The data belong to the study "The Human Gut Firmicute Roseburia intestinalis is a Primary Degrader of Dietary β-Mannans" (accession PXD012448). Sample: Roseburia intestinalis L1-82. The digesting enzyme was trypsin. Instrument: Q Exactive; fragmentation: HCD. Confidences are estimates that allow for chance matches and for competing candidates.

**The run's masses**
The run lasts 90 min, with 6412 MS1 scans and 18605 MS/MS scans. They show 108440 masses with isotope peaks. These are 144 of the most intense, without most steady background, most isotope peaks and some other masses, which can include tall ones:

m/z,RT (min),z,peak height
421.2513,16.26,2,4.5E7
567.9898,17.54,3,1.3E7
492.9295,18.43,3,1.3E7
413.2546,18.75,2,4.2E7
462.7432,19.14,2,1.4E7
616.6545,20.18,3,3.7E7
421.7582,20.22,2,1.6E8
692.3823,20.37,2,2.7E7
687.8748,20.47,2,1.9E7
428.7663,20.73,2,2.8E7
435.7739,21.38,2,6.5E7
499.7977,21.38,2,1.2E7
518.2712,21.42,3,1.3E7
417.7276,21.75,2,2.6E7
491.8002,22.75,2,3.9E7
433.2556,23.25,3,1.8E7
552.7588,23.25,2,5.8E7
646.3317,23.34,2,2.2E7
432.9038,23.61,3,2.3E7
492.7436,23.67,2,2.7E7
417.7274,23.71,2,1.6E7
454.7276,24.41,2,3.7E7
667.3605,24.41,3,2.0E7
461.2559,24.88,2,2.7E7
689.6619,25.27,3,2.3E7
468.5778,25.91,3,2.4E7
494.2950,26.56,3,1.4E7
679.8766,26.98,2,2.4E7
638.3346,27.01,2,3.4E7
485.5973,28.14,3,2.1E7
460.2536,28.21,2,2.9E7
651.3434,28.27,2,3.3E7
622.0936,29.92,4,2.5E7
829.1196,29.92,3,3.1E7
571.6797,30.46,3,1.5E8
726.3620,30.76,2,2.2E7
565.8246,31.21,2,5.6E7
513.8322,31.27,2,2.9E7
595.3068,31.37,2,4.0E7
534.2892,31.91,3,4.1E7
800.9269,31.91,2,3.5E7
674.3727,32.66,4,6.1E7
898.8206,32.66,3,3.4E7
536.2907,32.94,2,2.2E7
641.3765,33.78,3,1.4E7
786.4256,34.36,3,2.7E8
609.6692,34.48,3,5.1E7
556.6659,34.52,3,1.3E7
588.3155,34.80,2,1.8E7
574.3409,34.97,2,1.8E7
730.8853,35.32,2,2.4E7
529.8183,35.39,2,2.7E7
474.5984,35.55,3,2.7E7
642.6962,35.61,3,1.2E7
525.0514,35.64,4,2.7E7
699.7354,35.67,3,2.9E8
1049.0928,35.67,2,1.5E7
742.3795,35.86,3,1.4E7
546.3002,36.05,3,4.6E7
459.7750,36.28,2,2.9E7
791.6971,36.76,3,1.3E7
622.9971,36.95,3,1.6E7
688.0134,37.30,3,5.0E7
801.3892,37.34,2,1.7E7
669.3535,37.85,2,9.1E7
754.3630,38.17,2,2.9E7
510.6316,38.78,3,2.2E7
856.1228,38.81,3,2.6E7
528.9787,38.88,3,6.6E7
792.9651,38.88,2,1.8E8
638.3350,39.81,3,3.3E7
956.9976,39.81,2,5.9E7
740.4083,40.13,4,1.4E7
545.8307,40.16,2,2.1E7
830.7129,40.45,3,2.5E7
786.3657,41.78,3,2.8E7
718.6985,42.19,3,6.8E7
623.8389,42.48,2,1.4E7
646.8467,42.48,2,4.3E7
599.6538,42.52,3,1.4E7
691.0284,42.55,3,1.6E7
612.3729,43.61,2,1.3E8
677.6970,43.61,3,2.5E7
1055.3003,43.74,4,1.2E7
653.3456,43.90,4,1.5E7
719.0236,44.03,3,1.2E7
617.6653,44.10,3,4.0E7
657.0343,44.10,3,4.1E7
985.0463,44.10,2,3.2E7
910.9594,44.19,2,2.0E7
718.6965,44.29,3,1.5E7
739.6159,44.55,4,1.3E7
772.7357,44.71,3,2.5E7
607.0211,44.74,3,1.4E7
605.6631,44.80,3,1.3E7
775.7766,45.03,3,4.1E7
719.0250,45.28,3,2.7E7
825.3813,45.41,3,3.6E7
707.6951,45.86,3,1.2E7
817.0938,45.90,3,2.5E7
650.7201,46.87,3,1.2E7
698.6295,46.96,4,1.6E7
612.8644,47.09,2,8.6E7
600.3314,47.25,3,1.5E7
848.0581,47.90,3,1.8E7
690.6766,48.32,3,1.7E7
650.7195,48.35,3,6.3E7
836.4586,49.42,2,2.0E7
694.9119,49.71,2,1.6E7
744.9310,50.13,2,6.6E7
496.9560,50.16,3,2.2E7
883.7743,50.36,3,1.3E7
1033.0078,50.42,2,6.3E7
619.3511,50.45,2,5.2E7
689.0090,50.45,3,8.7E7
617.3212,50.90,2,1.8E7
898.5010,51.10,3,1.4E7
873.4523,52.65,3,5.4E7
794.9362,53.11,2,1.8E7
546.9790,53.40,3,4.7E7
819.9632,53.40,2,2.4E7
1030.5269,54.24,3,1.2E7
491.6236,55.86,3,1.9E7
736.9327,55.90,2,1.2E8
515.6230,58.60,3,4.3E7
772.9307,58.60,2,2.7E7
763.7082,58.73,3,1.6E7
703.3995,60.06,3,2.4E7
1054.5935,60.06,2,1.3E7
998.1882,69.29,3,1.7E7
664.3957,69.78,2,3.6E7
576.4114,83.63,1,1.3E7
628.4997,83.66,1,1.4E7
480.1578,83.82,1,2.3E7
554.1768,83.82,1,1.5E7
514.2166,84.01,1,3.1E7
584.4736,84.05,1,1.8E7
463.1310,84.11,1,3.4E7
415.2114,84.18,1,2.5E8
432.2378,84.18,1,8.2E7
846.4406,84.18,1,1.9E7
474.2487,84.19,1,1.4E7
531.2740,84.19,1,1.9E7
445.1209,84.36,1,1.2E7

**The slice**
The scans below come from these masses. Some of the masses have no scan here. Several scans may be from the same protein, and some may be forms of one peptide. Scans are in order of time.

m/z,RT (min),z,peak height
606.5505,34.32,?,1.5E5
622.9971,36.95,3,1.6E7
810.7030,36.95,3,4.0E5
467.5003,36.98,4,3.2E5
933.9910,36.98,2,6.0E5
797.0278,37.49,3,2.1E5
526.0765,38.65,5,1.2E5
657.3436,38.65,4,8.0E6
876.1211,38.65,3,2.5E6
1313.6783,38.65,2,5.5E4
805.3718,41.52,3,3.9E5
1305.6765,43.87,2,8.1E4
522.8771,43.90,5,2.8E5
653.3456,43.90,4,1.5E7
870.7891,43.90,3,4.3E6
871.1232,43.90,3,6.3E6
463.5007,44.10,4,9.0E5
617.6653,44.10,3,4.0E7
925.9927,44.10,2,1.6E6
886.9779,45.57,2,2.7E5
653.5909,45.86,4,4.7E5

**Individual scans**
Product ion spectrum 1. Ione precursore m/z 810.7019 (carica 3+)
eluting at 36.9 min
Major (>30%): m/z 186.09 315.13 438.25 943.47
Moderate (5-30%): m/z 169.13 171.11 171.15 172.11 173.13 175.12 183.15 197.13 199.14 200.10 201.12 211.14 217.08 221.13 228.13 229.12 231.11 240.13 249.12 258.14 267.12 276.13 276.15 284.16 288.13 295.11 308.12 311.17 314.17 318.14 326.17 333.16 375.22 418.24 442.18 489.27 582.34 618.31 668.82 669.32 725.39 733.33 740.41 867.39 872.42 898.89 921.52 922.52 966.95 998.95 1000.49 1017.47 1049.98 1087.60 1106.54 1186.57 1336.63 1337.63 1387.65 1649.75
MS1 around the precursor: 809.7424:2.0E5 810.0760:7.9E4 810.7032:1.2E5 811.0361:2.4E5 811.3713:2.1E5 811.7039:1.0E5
Peaks accounted for:
b2	186.09
y2-H2O	258.14
y2	276.15
int PID	326.17
b3	333.16
y3	375.22
y4	489.27
y5	618.31
y6	733.33
y15^2	898.89
y8	943.47
y17-CH4SO^2	966.95
y17^2	998.95
y9	1106.54
y12	1387.65
y14	1649.75
Peptide: [Carbamidomethyl]-AGFTSIM[Oxidation]FDGSHYPIDENVEK
Reliability: leaning
From: Fructose-1,6-bisphosphate aldolase, class II (fba, C7G5D8), if the peptide is right

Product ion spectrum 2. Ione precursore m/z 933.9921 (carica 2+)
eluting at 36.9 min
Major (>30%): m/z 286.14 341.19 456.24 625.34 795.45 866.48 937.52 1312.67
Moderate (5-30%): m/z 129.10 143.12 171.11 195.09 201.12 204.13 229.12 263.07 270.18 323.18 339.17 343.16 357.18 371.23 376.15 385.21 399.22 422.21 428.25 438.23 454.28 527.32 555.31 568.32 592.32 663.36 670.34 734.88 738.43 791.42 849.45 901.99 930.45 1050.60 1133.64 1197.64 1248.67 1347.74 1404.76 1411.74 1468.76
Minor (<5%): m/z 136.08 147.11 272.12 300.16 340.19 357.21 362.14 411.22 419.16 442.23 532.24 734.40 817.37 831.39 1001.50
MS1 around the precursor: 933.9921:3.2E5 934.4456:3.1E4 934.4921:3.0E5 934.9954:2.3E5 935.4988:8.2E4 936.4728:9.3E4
Peaks accounted for:
y1-H2O	129.10
a2	143.12
y1	147.11
b2	171.11
int HG	195.09
int DL-CO	201.12
y2	204.13
int DL	229.12
int DM[Oxidation]	263.07
int LGV	270.18
int GVD	272.12
b3	286.14
int ADL	300.16
y3-H2O	323.18
y3	341.19
int ADLG	357.18
int VDM[Oxidation]	362.14
a4	371.23
int DM[Oxidation]L	376.15
int DLGV	385.21
b4	399.22
int GVDM[Oxidation]	419.16
int GNIH	422.21
a5	428.25
b5-H2O	438.23
y4	454.28
b5	456.24
a6	527.32
b6	555.31
y5	568.32
y6	625.34
b7	670.34
y15^2	734.88
y7	738.43
y16^2	791.42
y8	795.45
b8	817.37
y9-NH3	849.45
y9	866.48
prec-CH4SO^2	901.99
b9	930.45
y10	937.52
b10	1001.50
y11	1050.60
y12-CH4SO	1133.64
y12	1197.64
y13-CH4SO	1248.67
y13	1312.67
y14-CH4SO	1347.74
y15-CH4SO	1404.76
y14	1411.74
y15	1468.76
Peptide: VADLGVDM[Oxidation]LAAGIGNIHGK
Reliability: confident
From: Fructose-1,6-bisphosphate aldolase, class II (fba, C7G5D8)

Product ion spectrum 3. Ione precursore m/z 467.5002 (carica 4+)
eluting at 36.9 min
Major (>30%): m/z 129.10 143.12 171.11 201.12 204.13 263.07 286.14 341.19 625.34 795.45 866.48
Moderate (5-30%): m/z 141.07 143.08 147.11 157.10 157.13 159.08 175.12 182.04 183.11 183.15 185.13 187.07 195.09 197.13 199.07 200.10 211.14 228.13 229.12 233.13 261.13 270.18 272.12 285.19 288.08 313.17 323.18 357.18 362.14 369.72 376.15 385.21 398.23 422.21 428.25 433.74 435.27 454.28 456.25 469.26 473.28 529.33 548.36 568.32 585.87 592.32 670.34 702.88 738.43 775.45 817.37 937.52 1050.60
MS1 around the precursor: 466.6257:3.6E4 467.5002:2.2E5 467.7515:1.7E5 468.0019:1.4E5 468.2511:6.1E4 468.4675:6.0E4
Same neutral mass as scan 2, in a different charge state and at about the same time. Shared peaks include that scan's y4, y5, y6, y7, y8, y9, y10 and y11.
Peaks accounted for:
y1-H2O	129.10
int AA	143.08
a2	143.12
y1	147.11
int GV	157.10
int LA-CO	157.13
int AD-CO	159.08
b2	171.11
int LA	185.13
int AD	187.07
int HG	195.09
int AAG	200.10
int DL-CO	201.12
y2	204.13
int NI	228.13
int DL	229.12
int M[Oxidation]L-CO	233.13
int M[Oxidation]L	261.13
int DM[Oxidation]	263.07
int LGV	270.18
int GVD	272.12
b3	286.14
y6^2	313.17
y3-H2O	323.18
y3	341.19
int ADLG	357.18
int VDM[Oxidation]	362.14
y7^2	369.72
int DM[Oxidation]L	376.15
int DLGV	385.21
y8^2	398.23
int GNIH	422.21
a5	428.25
y9^2	433.74
y4	454.28
b5	456.25
y10^2	469.26
y5	568.32
y6	625.34
b7	670.34
y7	738.43
y8	795.45
b8	817.37
y9	866.48
y10	937.52
y11	1050.60
Peptide: VADLGVDM[Oxidation]LAAGIGNIHGK
Reliability: confident
From: Fructose-1,6-bisphosphate aldolase, class II (fba, C7G5D8)

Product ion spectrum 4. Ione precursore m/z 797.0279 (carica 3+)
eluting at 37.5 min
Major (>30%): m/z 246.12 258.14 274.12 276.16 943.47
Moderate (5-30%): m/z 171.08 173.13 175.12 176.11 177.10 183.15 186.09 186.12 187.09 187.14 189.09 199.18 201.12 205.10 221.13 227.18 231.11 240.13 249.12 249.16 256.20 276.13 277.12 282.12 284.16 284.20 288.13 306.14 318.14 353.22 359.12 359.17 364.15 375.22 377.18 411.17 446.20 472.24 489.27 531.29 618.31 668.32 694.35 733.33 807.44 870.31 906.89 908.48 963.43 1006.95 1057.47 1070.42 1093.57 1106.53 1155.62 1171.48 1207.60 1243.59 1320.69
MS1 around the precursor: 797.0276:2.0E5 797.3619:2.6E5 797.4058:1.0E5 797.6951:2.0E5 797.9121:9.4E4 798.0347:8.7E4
Peaks accounted for:
y2-H2O	258.14
b3	276.13
y2	276.16
int GSH	282.12
int GFT-H2O	288.13
int GFT	306.14
int DEN	359.12
b4-H2O	359.17
int SIM[Dioxidation]	364.15
y3	375.22
b4	377.18
b5-H2O	446.20
y8^2	472.24
y4	489.27
y5	618.31
int PIDENV	668.32
y6	733.33
y15^2	906.89
y8	943.47
y16^2	963.43
y17^2	1006.95
y9	1106.53
y10	1243.59
Peptide: AGFTSIM[Dioxidation]FDGSHYPIDENVEK
Reliability: fairly confident
From: Fructose-1,6-bisphosphate aldolase, class II (fba, C7G5D8)

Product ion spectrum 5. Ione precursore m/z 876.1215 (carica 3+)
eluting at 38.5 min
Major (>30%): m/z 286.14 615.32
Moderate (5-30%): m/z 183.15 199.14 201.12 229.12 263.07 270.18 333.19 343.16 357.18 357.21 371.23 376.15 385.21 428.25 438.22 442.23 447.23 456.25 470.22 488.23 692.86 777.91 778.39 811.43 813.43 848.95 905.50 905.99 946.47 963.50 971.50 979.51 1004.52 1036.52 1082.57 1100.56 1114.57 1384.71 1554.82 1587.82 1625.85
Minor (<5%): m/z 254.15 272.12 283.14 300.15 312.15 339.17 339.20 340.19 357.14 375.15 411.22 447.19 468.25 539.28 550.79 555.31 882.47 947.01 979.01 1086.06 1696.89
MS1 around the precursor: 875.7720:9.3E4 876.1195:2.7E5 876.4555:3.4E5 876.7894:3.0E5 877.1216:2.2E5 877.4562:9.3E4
Compared with scan 3, the neutral mass is about 759.37 Da heavier. Recurring here: that scan's b3 and b5. Shifted by that mass, divided by the ion's charge: scan 3's y2 to 963.50 (y8 here), y3 to 1100.56 (y9 here), y6 to 1384.71 (y12 here), y6^2 to 692.86 (y12^2 here), y8 to 1554.82 (y14 here).
Peaks accounted for:
int DL-CO	201.12
int DL	229.12
int DM[Oxidation]	263.07
int LGV	270.18
int GVD	272.12
int PAN	283.14
b3	286.14
int ADL	300.15
y2	333.19
int ADLG	357.18
int DM[Oxidation]L	376.15
int DLGV	385.21
a5	428.25
int DM[Oxidation]LA	447.19
y3	447.23
b5	456.25
y9^2	550.79
b6	555.31
y5	615.32
y12^2	692.86
y14^2	777.91
y6	778.39
y15^2	813.43
y16^2	848.95
y17^2	905.50
y17^2 M+1	905.99
y18-CH4SO^2	947.01
y8	963.50
y18^2	979.01
y18^2 M+1	979.51
y19-CH4SO^2	1004.52
y19^2	1036.52
y21-CH4SO^2	1082.57
y20^2	1086.06
y9	1100.56
y21^2	1114.57
y12	1384.71
y14	1554.82
y15	1625.85
y16	1696.89
Peptide: VADLGVDM[Oxidation]LAAGIGNIHGKYPANWK
Reliability: confident
From: Fructose-1,6-bisphosphate aldolase, class II (fba, C7G5D8)

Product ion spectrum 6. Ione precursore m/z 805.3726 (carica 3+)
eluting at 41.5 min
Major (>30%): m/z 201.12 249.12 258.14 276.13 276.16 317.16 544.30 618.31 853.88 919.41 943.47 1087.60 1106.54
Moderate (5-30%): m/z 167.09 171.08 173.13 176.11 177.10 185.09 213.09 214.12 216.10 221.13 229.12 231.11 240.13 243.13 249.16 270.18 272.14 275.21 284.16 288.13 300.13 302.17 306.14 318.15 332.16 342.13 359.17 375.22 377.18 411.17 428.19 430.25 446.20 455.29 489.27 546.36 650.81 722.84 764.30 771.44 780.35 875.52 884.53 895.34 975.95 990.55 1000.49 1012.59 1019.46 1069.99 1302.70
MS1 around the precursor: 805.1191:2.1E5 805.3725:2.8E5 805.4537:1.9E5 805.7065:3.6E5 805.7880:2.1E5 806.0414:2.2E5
Against scan 4, this peptide measures about 25.03 Da heavier. The peaks in common include scan 4's b3, b4, y2, y3, y4, y5, y8 and y9. Moved by the same mass, divided by the ion's charge: that scan's y15^2 to 919.41, y16^2 to 975.95, y17^2 to 1019.46.
Peaks accounted for:
y2-H2O	258.14
b3	276.13
y2	276.16
int TSI-H2O	284.16
int GFT-H2O	288.13
int TSI	302.17
int GFT	306.14
int SIM	332.16
b4-H2O	359.17
y3	375.22
b4	377.18
b5-H2O	446.20
y4	489.27
y5	618.31
y10^2	650.81
y12^2	722.84
y13^2	780.35
y14^2	853.88
y15^2	919.41
y8	943.47
y16^2	975.95
y17^2	1019.46
y9	1106.54
Peptide: AGFTSIMFDGSH[Carbamidomethyl]YPIDENVEK
Reliability: fairly confident
From: Fructose-1,6-bisphosphate aldolase, class II (fba, C7G5D8)

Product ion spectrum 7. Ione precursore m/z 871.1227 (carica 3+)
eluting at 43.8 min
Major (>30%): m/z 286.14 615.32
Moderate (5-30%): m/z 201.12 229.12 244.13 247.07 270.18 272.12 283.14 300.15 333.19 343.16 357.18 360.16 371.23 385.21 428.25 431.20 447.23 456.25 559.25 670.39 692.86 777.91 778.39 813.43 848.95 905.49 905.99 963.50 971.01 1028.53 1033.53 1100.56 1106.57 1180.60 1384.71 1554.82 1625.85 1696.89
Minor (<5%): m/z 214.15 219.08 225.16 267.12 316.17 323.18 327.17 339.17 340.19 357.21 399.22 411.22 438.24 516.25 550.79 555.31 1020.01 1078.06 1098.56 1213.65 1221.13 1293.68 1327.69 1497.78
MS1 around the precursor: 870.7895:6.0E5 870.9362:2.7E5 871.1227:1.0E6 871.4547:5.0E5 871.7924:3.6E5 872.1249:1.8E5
Peaks accounted for:
int DL-CO	201.12
int DM-CO	219.08
int DL	229.12
int DM	247.07
int LGV	270.18
int GVD	272.12
int PAN	283.14
b3	286.14
int ADL	300.15
y2-NH3	316.17
int HGK	323.18
y2	333.19
int ADLG	357.18
int DML	360.16
a4	371.23
int DLGV	385.21
b4	399.22
a5	428.25
int DMLA	431.20
b5-H2O	438.24
y3	447.23
b5	456.25
y9^2	550.79
b6	555.31
y5	615.32
y12^2	692.86
y14^2	777.91
y6	778.39
y15^2	813.43
y16^2	848.95
y17^2	905.49
y17^2 M+1	905.99
y8	963.50
y18^2	971.01
y19-NH3^2	1020.01
y19^2	1028.53
y20^2	1078.06
y9	1100.56
y21^2	1106.57
y10	1213.65
y11	1327.69
y12	1384.71
y14	1554.82
y15	1625.85
y16	1696.89
Peptide: VADLGVDMLAAGIGNIHGKYPANWK isolated at M+1
Reliability: confident
From: Fructose-1,6-bisphosphate aldolase, class II (fba, C7G5D8)

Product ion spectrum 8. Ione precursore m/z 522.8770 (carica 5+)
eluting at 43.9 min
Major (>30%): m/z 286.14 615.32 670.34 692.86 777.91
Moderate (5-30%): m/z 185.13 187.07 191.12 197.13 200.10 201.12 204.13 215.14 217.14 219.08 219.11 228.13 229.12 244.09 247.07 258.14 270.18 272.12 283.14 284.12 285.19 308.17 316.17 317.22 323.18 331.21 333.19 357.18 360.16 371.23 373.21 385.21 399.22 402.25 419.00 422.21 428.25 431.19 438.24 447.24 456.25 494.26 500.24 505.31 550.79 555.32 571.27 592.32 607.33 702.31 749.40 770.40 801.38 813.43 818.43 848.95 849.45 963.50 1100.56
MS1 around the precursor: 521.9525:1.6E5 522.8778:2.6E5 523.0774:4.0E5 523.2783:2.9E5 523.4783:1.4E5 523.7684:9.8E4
Against scan 5, the neutral mass is about 15.99 Da lighter. Recurring here: that scan's y5, y8, y9, y9^2, y12^2, y14^2, y15^2 and y16^2.
Peaks accounted for:
int LA	185.13
int AD	187.07
int AAG	200.10
int DL-CO	201.12
int DM-CO	219.08
int NI	228.13
int DL	229.12
int DM	247.07
a3	258.14
int LGV	270.18
int GVD	272.12
int PAN	283.14
b3	286.14
y5^2	308.17
y2-NH3	316.17
int HGK	323.18
y2	333.19
int ADLG	357.18
int DML	360.16
a4	371.23
int DLGV	385.21
b4	399.22
int GNIH	422.21
a5	428.25
int DMLA	431.19
b5-H2O	438.24
y3	447.24
b5	456.25
y9^2	550.79
b6	555.32
y10^2	607.33
y5	615.32
b7	670.34
y12^2	692.86
y13^2	749.40
y14^2	777.91
b8	801.38
y15^2	813.43
y16^2	848.95
y16^2 M+1	849.45
y8	963.50
y9	1100.56
Peptide: VADLGVDMLAAGIGNIHGKYPANWK
Reliability: confident
From: Fructose-1,6-bisphosphate aldolase, class II (fba, C7G5D8)

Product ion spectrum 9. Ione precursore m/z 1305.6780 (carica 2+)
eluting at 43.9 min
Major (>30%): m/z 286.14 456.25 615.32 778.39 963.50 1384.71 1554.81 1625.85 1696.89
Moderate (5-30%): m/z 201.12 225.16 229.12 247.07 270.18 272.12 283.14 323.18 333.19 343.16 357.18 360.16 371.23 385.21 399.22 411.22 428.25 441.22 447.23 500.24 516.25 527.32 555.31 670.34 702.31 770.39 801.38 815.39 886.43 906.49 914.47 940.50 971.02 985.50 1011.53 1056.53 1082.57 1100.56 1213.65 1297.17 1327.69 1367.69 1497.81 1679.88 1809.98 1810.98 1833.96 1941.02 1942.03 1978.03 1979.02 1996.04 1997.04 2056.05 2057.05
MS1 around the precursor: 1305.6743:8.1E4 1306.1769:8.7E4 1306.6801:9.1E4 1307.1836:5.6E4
The same neutral mass as scan 8, in a different charge state and at about the same time. Recurring here: scan 8's b6, b7, b8, y2, y3, y5, y8 and y9.
Peaks accounted for:
int DL-CO	201.12
int DL	229.12
int DM	247.07
int LGV	270.18
int GVD	272.12
int PAN	283.14
b3	286.14
int HGK	323.18
y2	333.19
int ADLG	357.18
int DML	360.16
a4	371.23
int DLGV	385.21
b4	399.22
a5	428.25
y3	447.23
b5	456.25
a6	527.32
b6	555.31
y5	615.32
b7	670.34
y6	778.39
b8	801.38
y7	906.49
b9	914.47
y8	963.50
y18^2	971.02
b10	985.50
b11	1056.53
b22^2	1082.57
y9	1100.56
y10	1213.65
prec-NH3^2	1297.17
y11	1327.69
y12-NH3	1367.69
y12	1384.71
y13	1497.81
y14	1554.81
y15	1625.85
y16-NH3	1679.88
y16	1696.89
y17	1809.98
y17 M+1	1810.98
y18	1941.02
y18 M+1	1942.03
b20-H2O	1978.03
b20-NH3	1979.02
b20	1996.04
b20 M+1	1997.04
y19	2056.05
y19 M+1	2057.05
Peptide: VADLGVDMLAAGIGNIHGKYPANWK
Reliability: confident
From: Fructose-1,6-bisphosphate aldolase, class II (fba, C7G5D8)

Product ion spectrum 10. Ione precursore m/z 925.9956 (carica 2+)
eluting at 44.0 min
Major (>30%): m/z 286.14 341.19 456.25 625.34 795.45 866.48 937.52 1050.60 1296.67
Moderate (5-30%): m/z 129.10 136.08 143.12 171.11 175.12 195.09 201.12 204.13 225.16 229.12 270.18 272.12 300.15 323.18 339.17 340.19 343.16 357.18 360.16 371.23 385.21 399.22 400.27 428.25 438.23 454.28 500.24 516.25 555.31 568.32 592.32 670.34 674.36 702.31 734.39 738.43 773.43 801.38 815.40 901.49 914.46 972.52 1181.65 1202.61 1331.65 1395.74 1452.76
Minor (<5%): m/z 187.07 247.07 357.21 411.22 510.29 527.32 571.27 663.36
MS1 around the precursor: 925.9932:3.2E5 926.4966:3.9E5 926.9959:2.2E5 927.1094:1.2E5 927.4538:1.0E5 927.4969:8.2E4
Against scan 2, this peptide measures about 15.99 Da lighter. Shared peaks include scan 2's y4, y5, y6, y7, y8, y9, y10 and y11. Shifted by that mass: scan 2's b8 to 801.38, b9 to 914.46, y12 to 1181.65, y13 to 1296.67, y14 to 1395.74.
Peaks accounted for:
y1-H2O	129.10
a2	143.12
b2	171.11
int AD	187.07
int HG	195.09
int DL-CO	201.12
y2	204.13
int DL	229.12
int DM	247.07
int LGV	270.18
int GVD	272.12
b3	286.14
int ADL	300.15
y3-H2O	323.18
y3	341.19
int ADLG	357.18
int DML	360.16
a4	371.23
int DLGV	385.21
b4	399.22
a5	428.25
b5-H2O	438.23
y4	454.28
b5	456.25
a6	527.32
b6	555.31
y5	568.32
y6	625.34
b7	670.34
y7	738.43
y8	795.45
b8	801.38
y9	866.48
b9	914.46
y10	937.52
y11	1050.60
y12	1181.65
y13	1296.67
y14	1395.74
y15	1452.76
Peptide: VADLGVDMLAAGIGNIHGK
Reliability: confident
From: Fructose-1,6-bisphosphate aldolase, class II (fba, C7G5D8)

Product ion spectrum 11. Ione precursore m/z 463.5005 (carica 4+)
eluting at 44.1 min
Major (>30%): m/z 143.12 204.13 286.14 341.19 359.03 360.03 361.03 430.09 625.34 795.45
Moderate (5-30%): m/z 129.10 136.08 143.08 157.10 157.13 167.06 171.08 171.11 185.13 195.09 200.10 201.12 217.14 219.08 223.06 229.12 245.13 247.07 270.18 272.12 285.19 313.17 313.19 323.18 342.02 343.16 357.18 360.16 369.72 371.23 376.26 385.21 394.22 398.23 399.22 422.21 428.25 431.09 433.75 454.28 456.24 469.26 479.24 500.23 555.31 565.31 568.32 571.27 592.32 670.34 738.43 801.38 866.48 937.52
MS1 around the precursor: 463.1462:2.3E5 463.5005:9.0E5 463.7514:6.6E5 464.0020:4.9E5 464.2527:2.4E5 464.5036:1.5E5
The same neutral mass as scan 10, at another charge and at about the same time. Recurring here: scan 10's y3, y4, y5, y6, y7, y8, y9 and y10.
Peaks accounted for:
y1-H2O	129.10
int AA	143.08
a2	143.12
int GV	157.10
int LA-CO	157.13
b2	171.11
int LA	185.13
int HG	195.09
int AAG	200.10
int DL-CO	201.12
y2	204.13
int ML-CO	217.14
int DM-CO	219.08
int DL	229.12
int ML	245.13
int DM	247.07
int LGV	270.18
int GVD	272.12
b3	286.14
y6^2	313.17
y3-H2O	323.18
y3	341.19
int ADLG	357.18
int DML	360.16
y7^2	369.72
a4	371.23
int DLGV	385.21
y8^2	398.23
b4	399.22
int GNIH	422.21
a5	428.25
y9^2	433.75
y4	454.28
b5	456.24
y10^2	469.26
b6	555.31
y5	568.32
y6	625.34
b7	670.34
y7	738.43
y8	795.45
b8	801.38
y9	866.48
y10	937.52
Peptide: VADLGVDMLAAGIGNIHGK
Reliability: confident
From: Fructose-1,6-bisphosphate aldolase, class II (fba, C7G5D8)

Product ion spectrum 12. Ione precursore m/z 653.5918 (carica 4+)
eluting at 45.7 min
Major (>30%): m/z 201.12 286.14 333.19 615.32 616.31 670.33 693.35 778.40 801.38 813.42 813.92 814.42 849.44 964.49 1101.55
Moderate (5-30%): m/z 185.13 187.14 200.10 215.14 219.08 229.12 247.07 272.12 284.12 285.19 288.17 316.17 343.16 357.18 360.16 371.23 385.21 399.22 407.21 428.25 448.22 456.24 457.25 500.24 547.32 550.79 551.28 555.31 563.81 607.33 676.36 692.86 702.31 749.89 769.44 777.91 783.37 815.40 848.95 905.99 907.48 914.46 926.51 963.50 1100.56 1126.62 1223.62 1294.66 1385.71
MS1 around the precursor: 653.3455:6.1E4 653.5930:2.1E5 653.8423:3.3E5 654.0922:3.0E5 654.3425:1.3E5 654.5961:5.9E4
Relative to scan 8, this peptide measures about 0.99 Da heavier. Recurring here: that scan's b7, b8, y2, y5, y8, y9, y9^2 and y10^2. Shifted by that mass, divided by the ion's charge: that scan's y12^2 to 693.35, y13^2 to 749.89, y14^2 to 778.40, y15^2 to 813.92, y16^2 to 849.44.
Peaks accounted for:
int LA	185.13
int AAG	200.10
int DL-CO	201.12
int DM-CO	219.08
int DL	229.12
int DM	247.07
int GVD	272.12
b3	286.14
y2-NH3	316.17
y2	333.19
int GIGN[Deamidated]	343.16
int ADLG	357.18
int DML	360.16
a4	371.23
int DLGV	385.21
b4	399.22
a5	428.25
b5	456.24
y9^2	550.79
y9^2 M+1	551.28
b6	555.31
y10^2	607.33
y5	615.32
b7	670.33
y12^2	693.35
y13^2	749.89
y14^2	778.40
b8-H2O	783.37
b8	801.38
y15^2	813.92
y15^2 M+1	814.42
y16^2	849.44
y17^2	905.99
b9	914.46
y8	963.50
y9	1100.56
y12	1385.71
Peptide: VADLGVDMLAAGIGN[Deamidated]IHGKYPANWK
Reliability: leaning
Not ruled out: VADLGVDMLAAGIGNIHGKYPAN[Deamidated]WK - doubtful
From: Fructose-1,6-bisphosphate aldolase, class II (fba, C7G5D8)

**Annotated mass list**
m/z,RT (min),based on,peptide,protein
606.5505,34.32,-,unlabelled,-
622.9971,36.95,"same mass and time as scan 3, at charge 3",VADLGVDM[Oxidation]LAAGIGNIHGK,fba
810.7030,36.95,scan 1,[Carbamidomethyl]-AGFTSIM[Oxidation]FDGSHYPIDENVEK (uncertain),"fba, if the peptide is right"
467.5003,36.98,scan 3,VADLGVDM[Oxidation]LAAGIGNIHGK,fba
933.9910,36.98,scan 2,VADLGVDM[Oxidation]LAAGIGNIHGK,fba
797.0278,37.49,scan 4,AGFTSIM[Dioxidation]FDGSHYPIDENVEK,fba
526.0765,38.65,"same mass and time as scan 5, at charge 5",VADLGVDM[Oxidation]LAAGIGNIHGKYPANWK,fba
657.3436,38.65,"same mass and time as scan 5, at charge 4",VADLGVDM[Oxidation]LAAGIGNIHGKYPANWK,fba
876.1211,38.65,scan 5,VADLGVDM[Oxidation]LAAGIGNIHGKYPANWK,fba
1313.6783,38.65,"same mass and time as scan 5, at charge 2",VADLGVDM[Oxidation]LAAGIGNIHGKYPANWK,fba
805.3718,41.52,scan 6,AGFTSIMFDGSH[Carbamidomethyl]YPIDENVEK,fba
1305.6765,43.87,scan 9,VADLGVDMLAAGIGNIHGKYPANWK,fba
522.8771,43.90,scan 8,VADLGVDMLAAGIGNIHGKYPANWK,fba
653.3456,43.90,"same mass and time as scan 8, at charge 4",VADLGVDMLAAGIGNIHGKYPANWK,fba
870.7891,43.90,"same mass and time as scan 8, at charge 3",VADLGVDMLAAGIGNIHGKYPANWK,fba
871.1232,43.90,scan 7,VADLGVDMLAAGIGNIHGKYPANWK isolated at M+1,fba
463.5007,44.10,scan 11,VADLGVDMLAAGIGNIHGK,fba
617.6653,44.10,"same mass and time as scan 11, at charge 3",VADLGVDMLAAGIGNIHGK,fba
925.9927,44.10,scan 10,VADLGVDMLAAGIGNIHGK,fba
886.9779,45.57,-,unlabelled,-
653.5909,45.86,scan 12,VADLGVDMLAAGIGN[Deamidated]IHGKYPANWK (site uncertain),fba

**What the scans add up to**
- Scans 2, 3, 4, 5, 6, 7, 8, 9, 10, 11 and 12: 3 peptides of Fructose-1,6-bisphosphate aldolase, class II (fba, C7G5D8). These scans cover residues 97-117 and 161-185 of its 288 residues. Scan 1 may belong here too.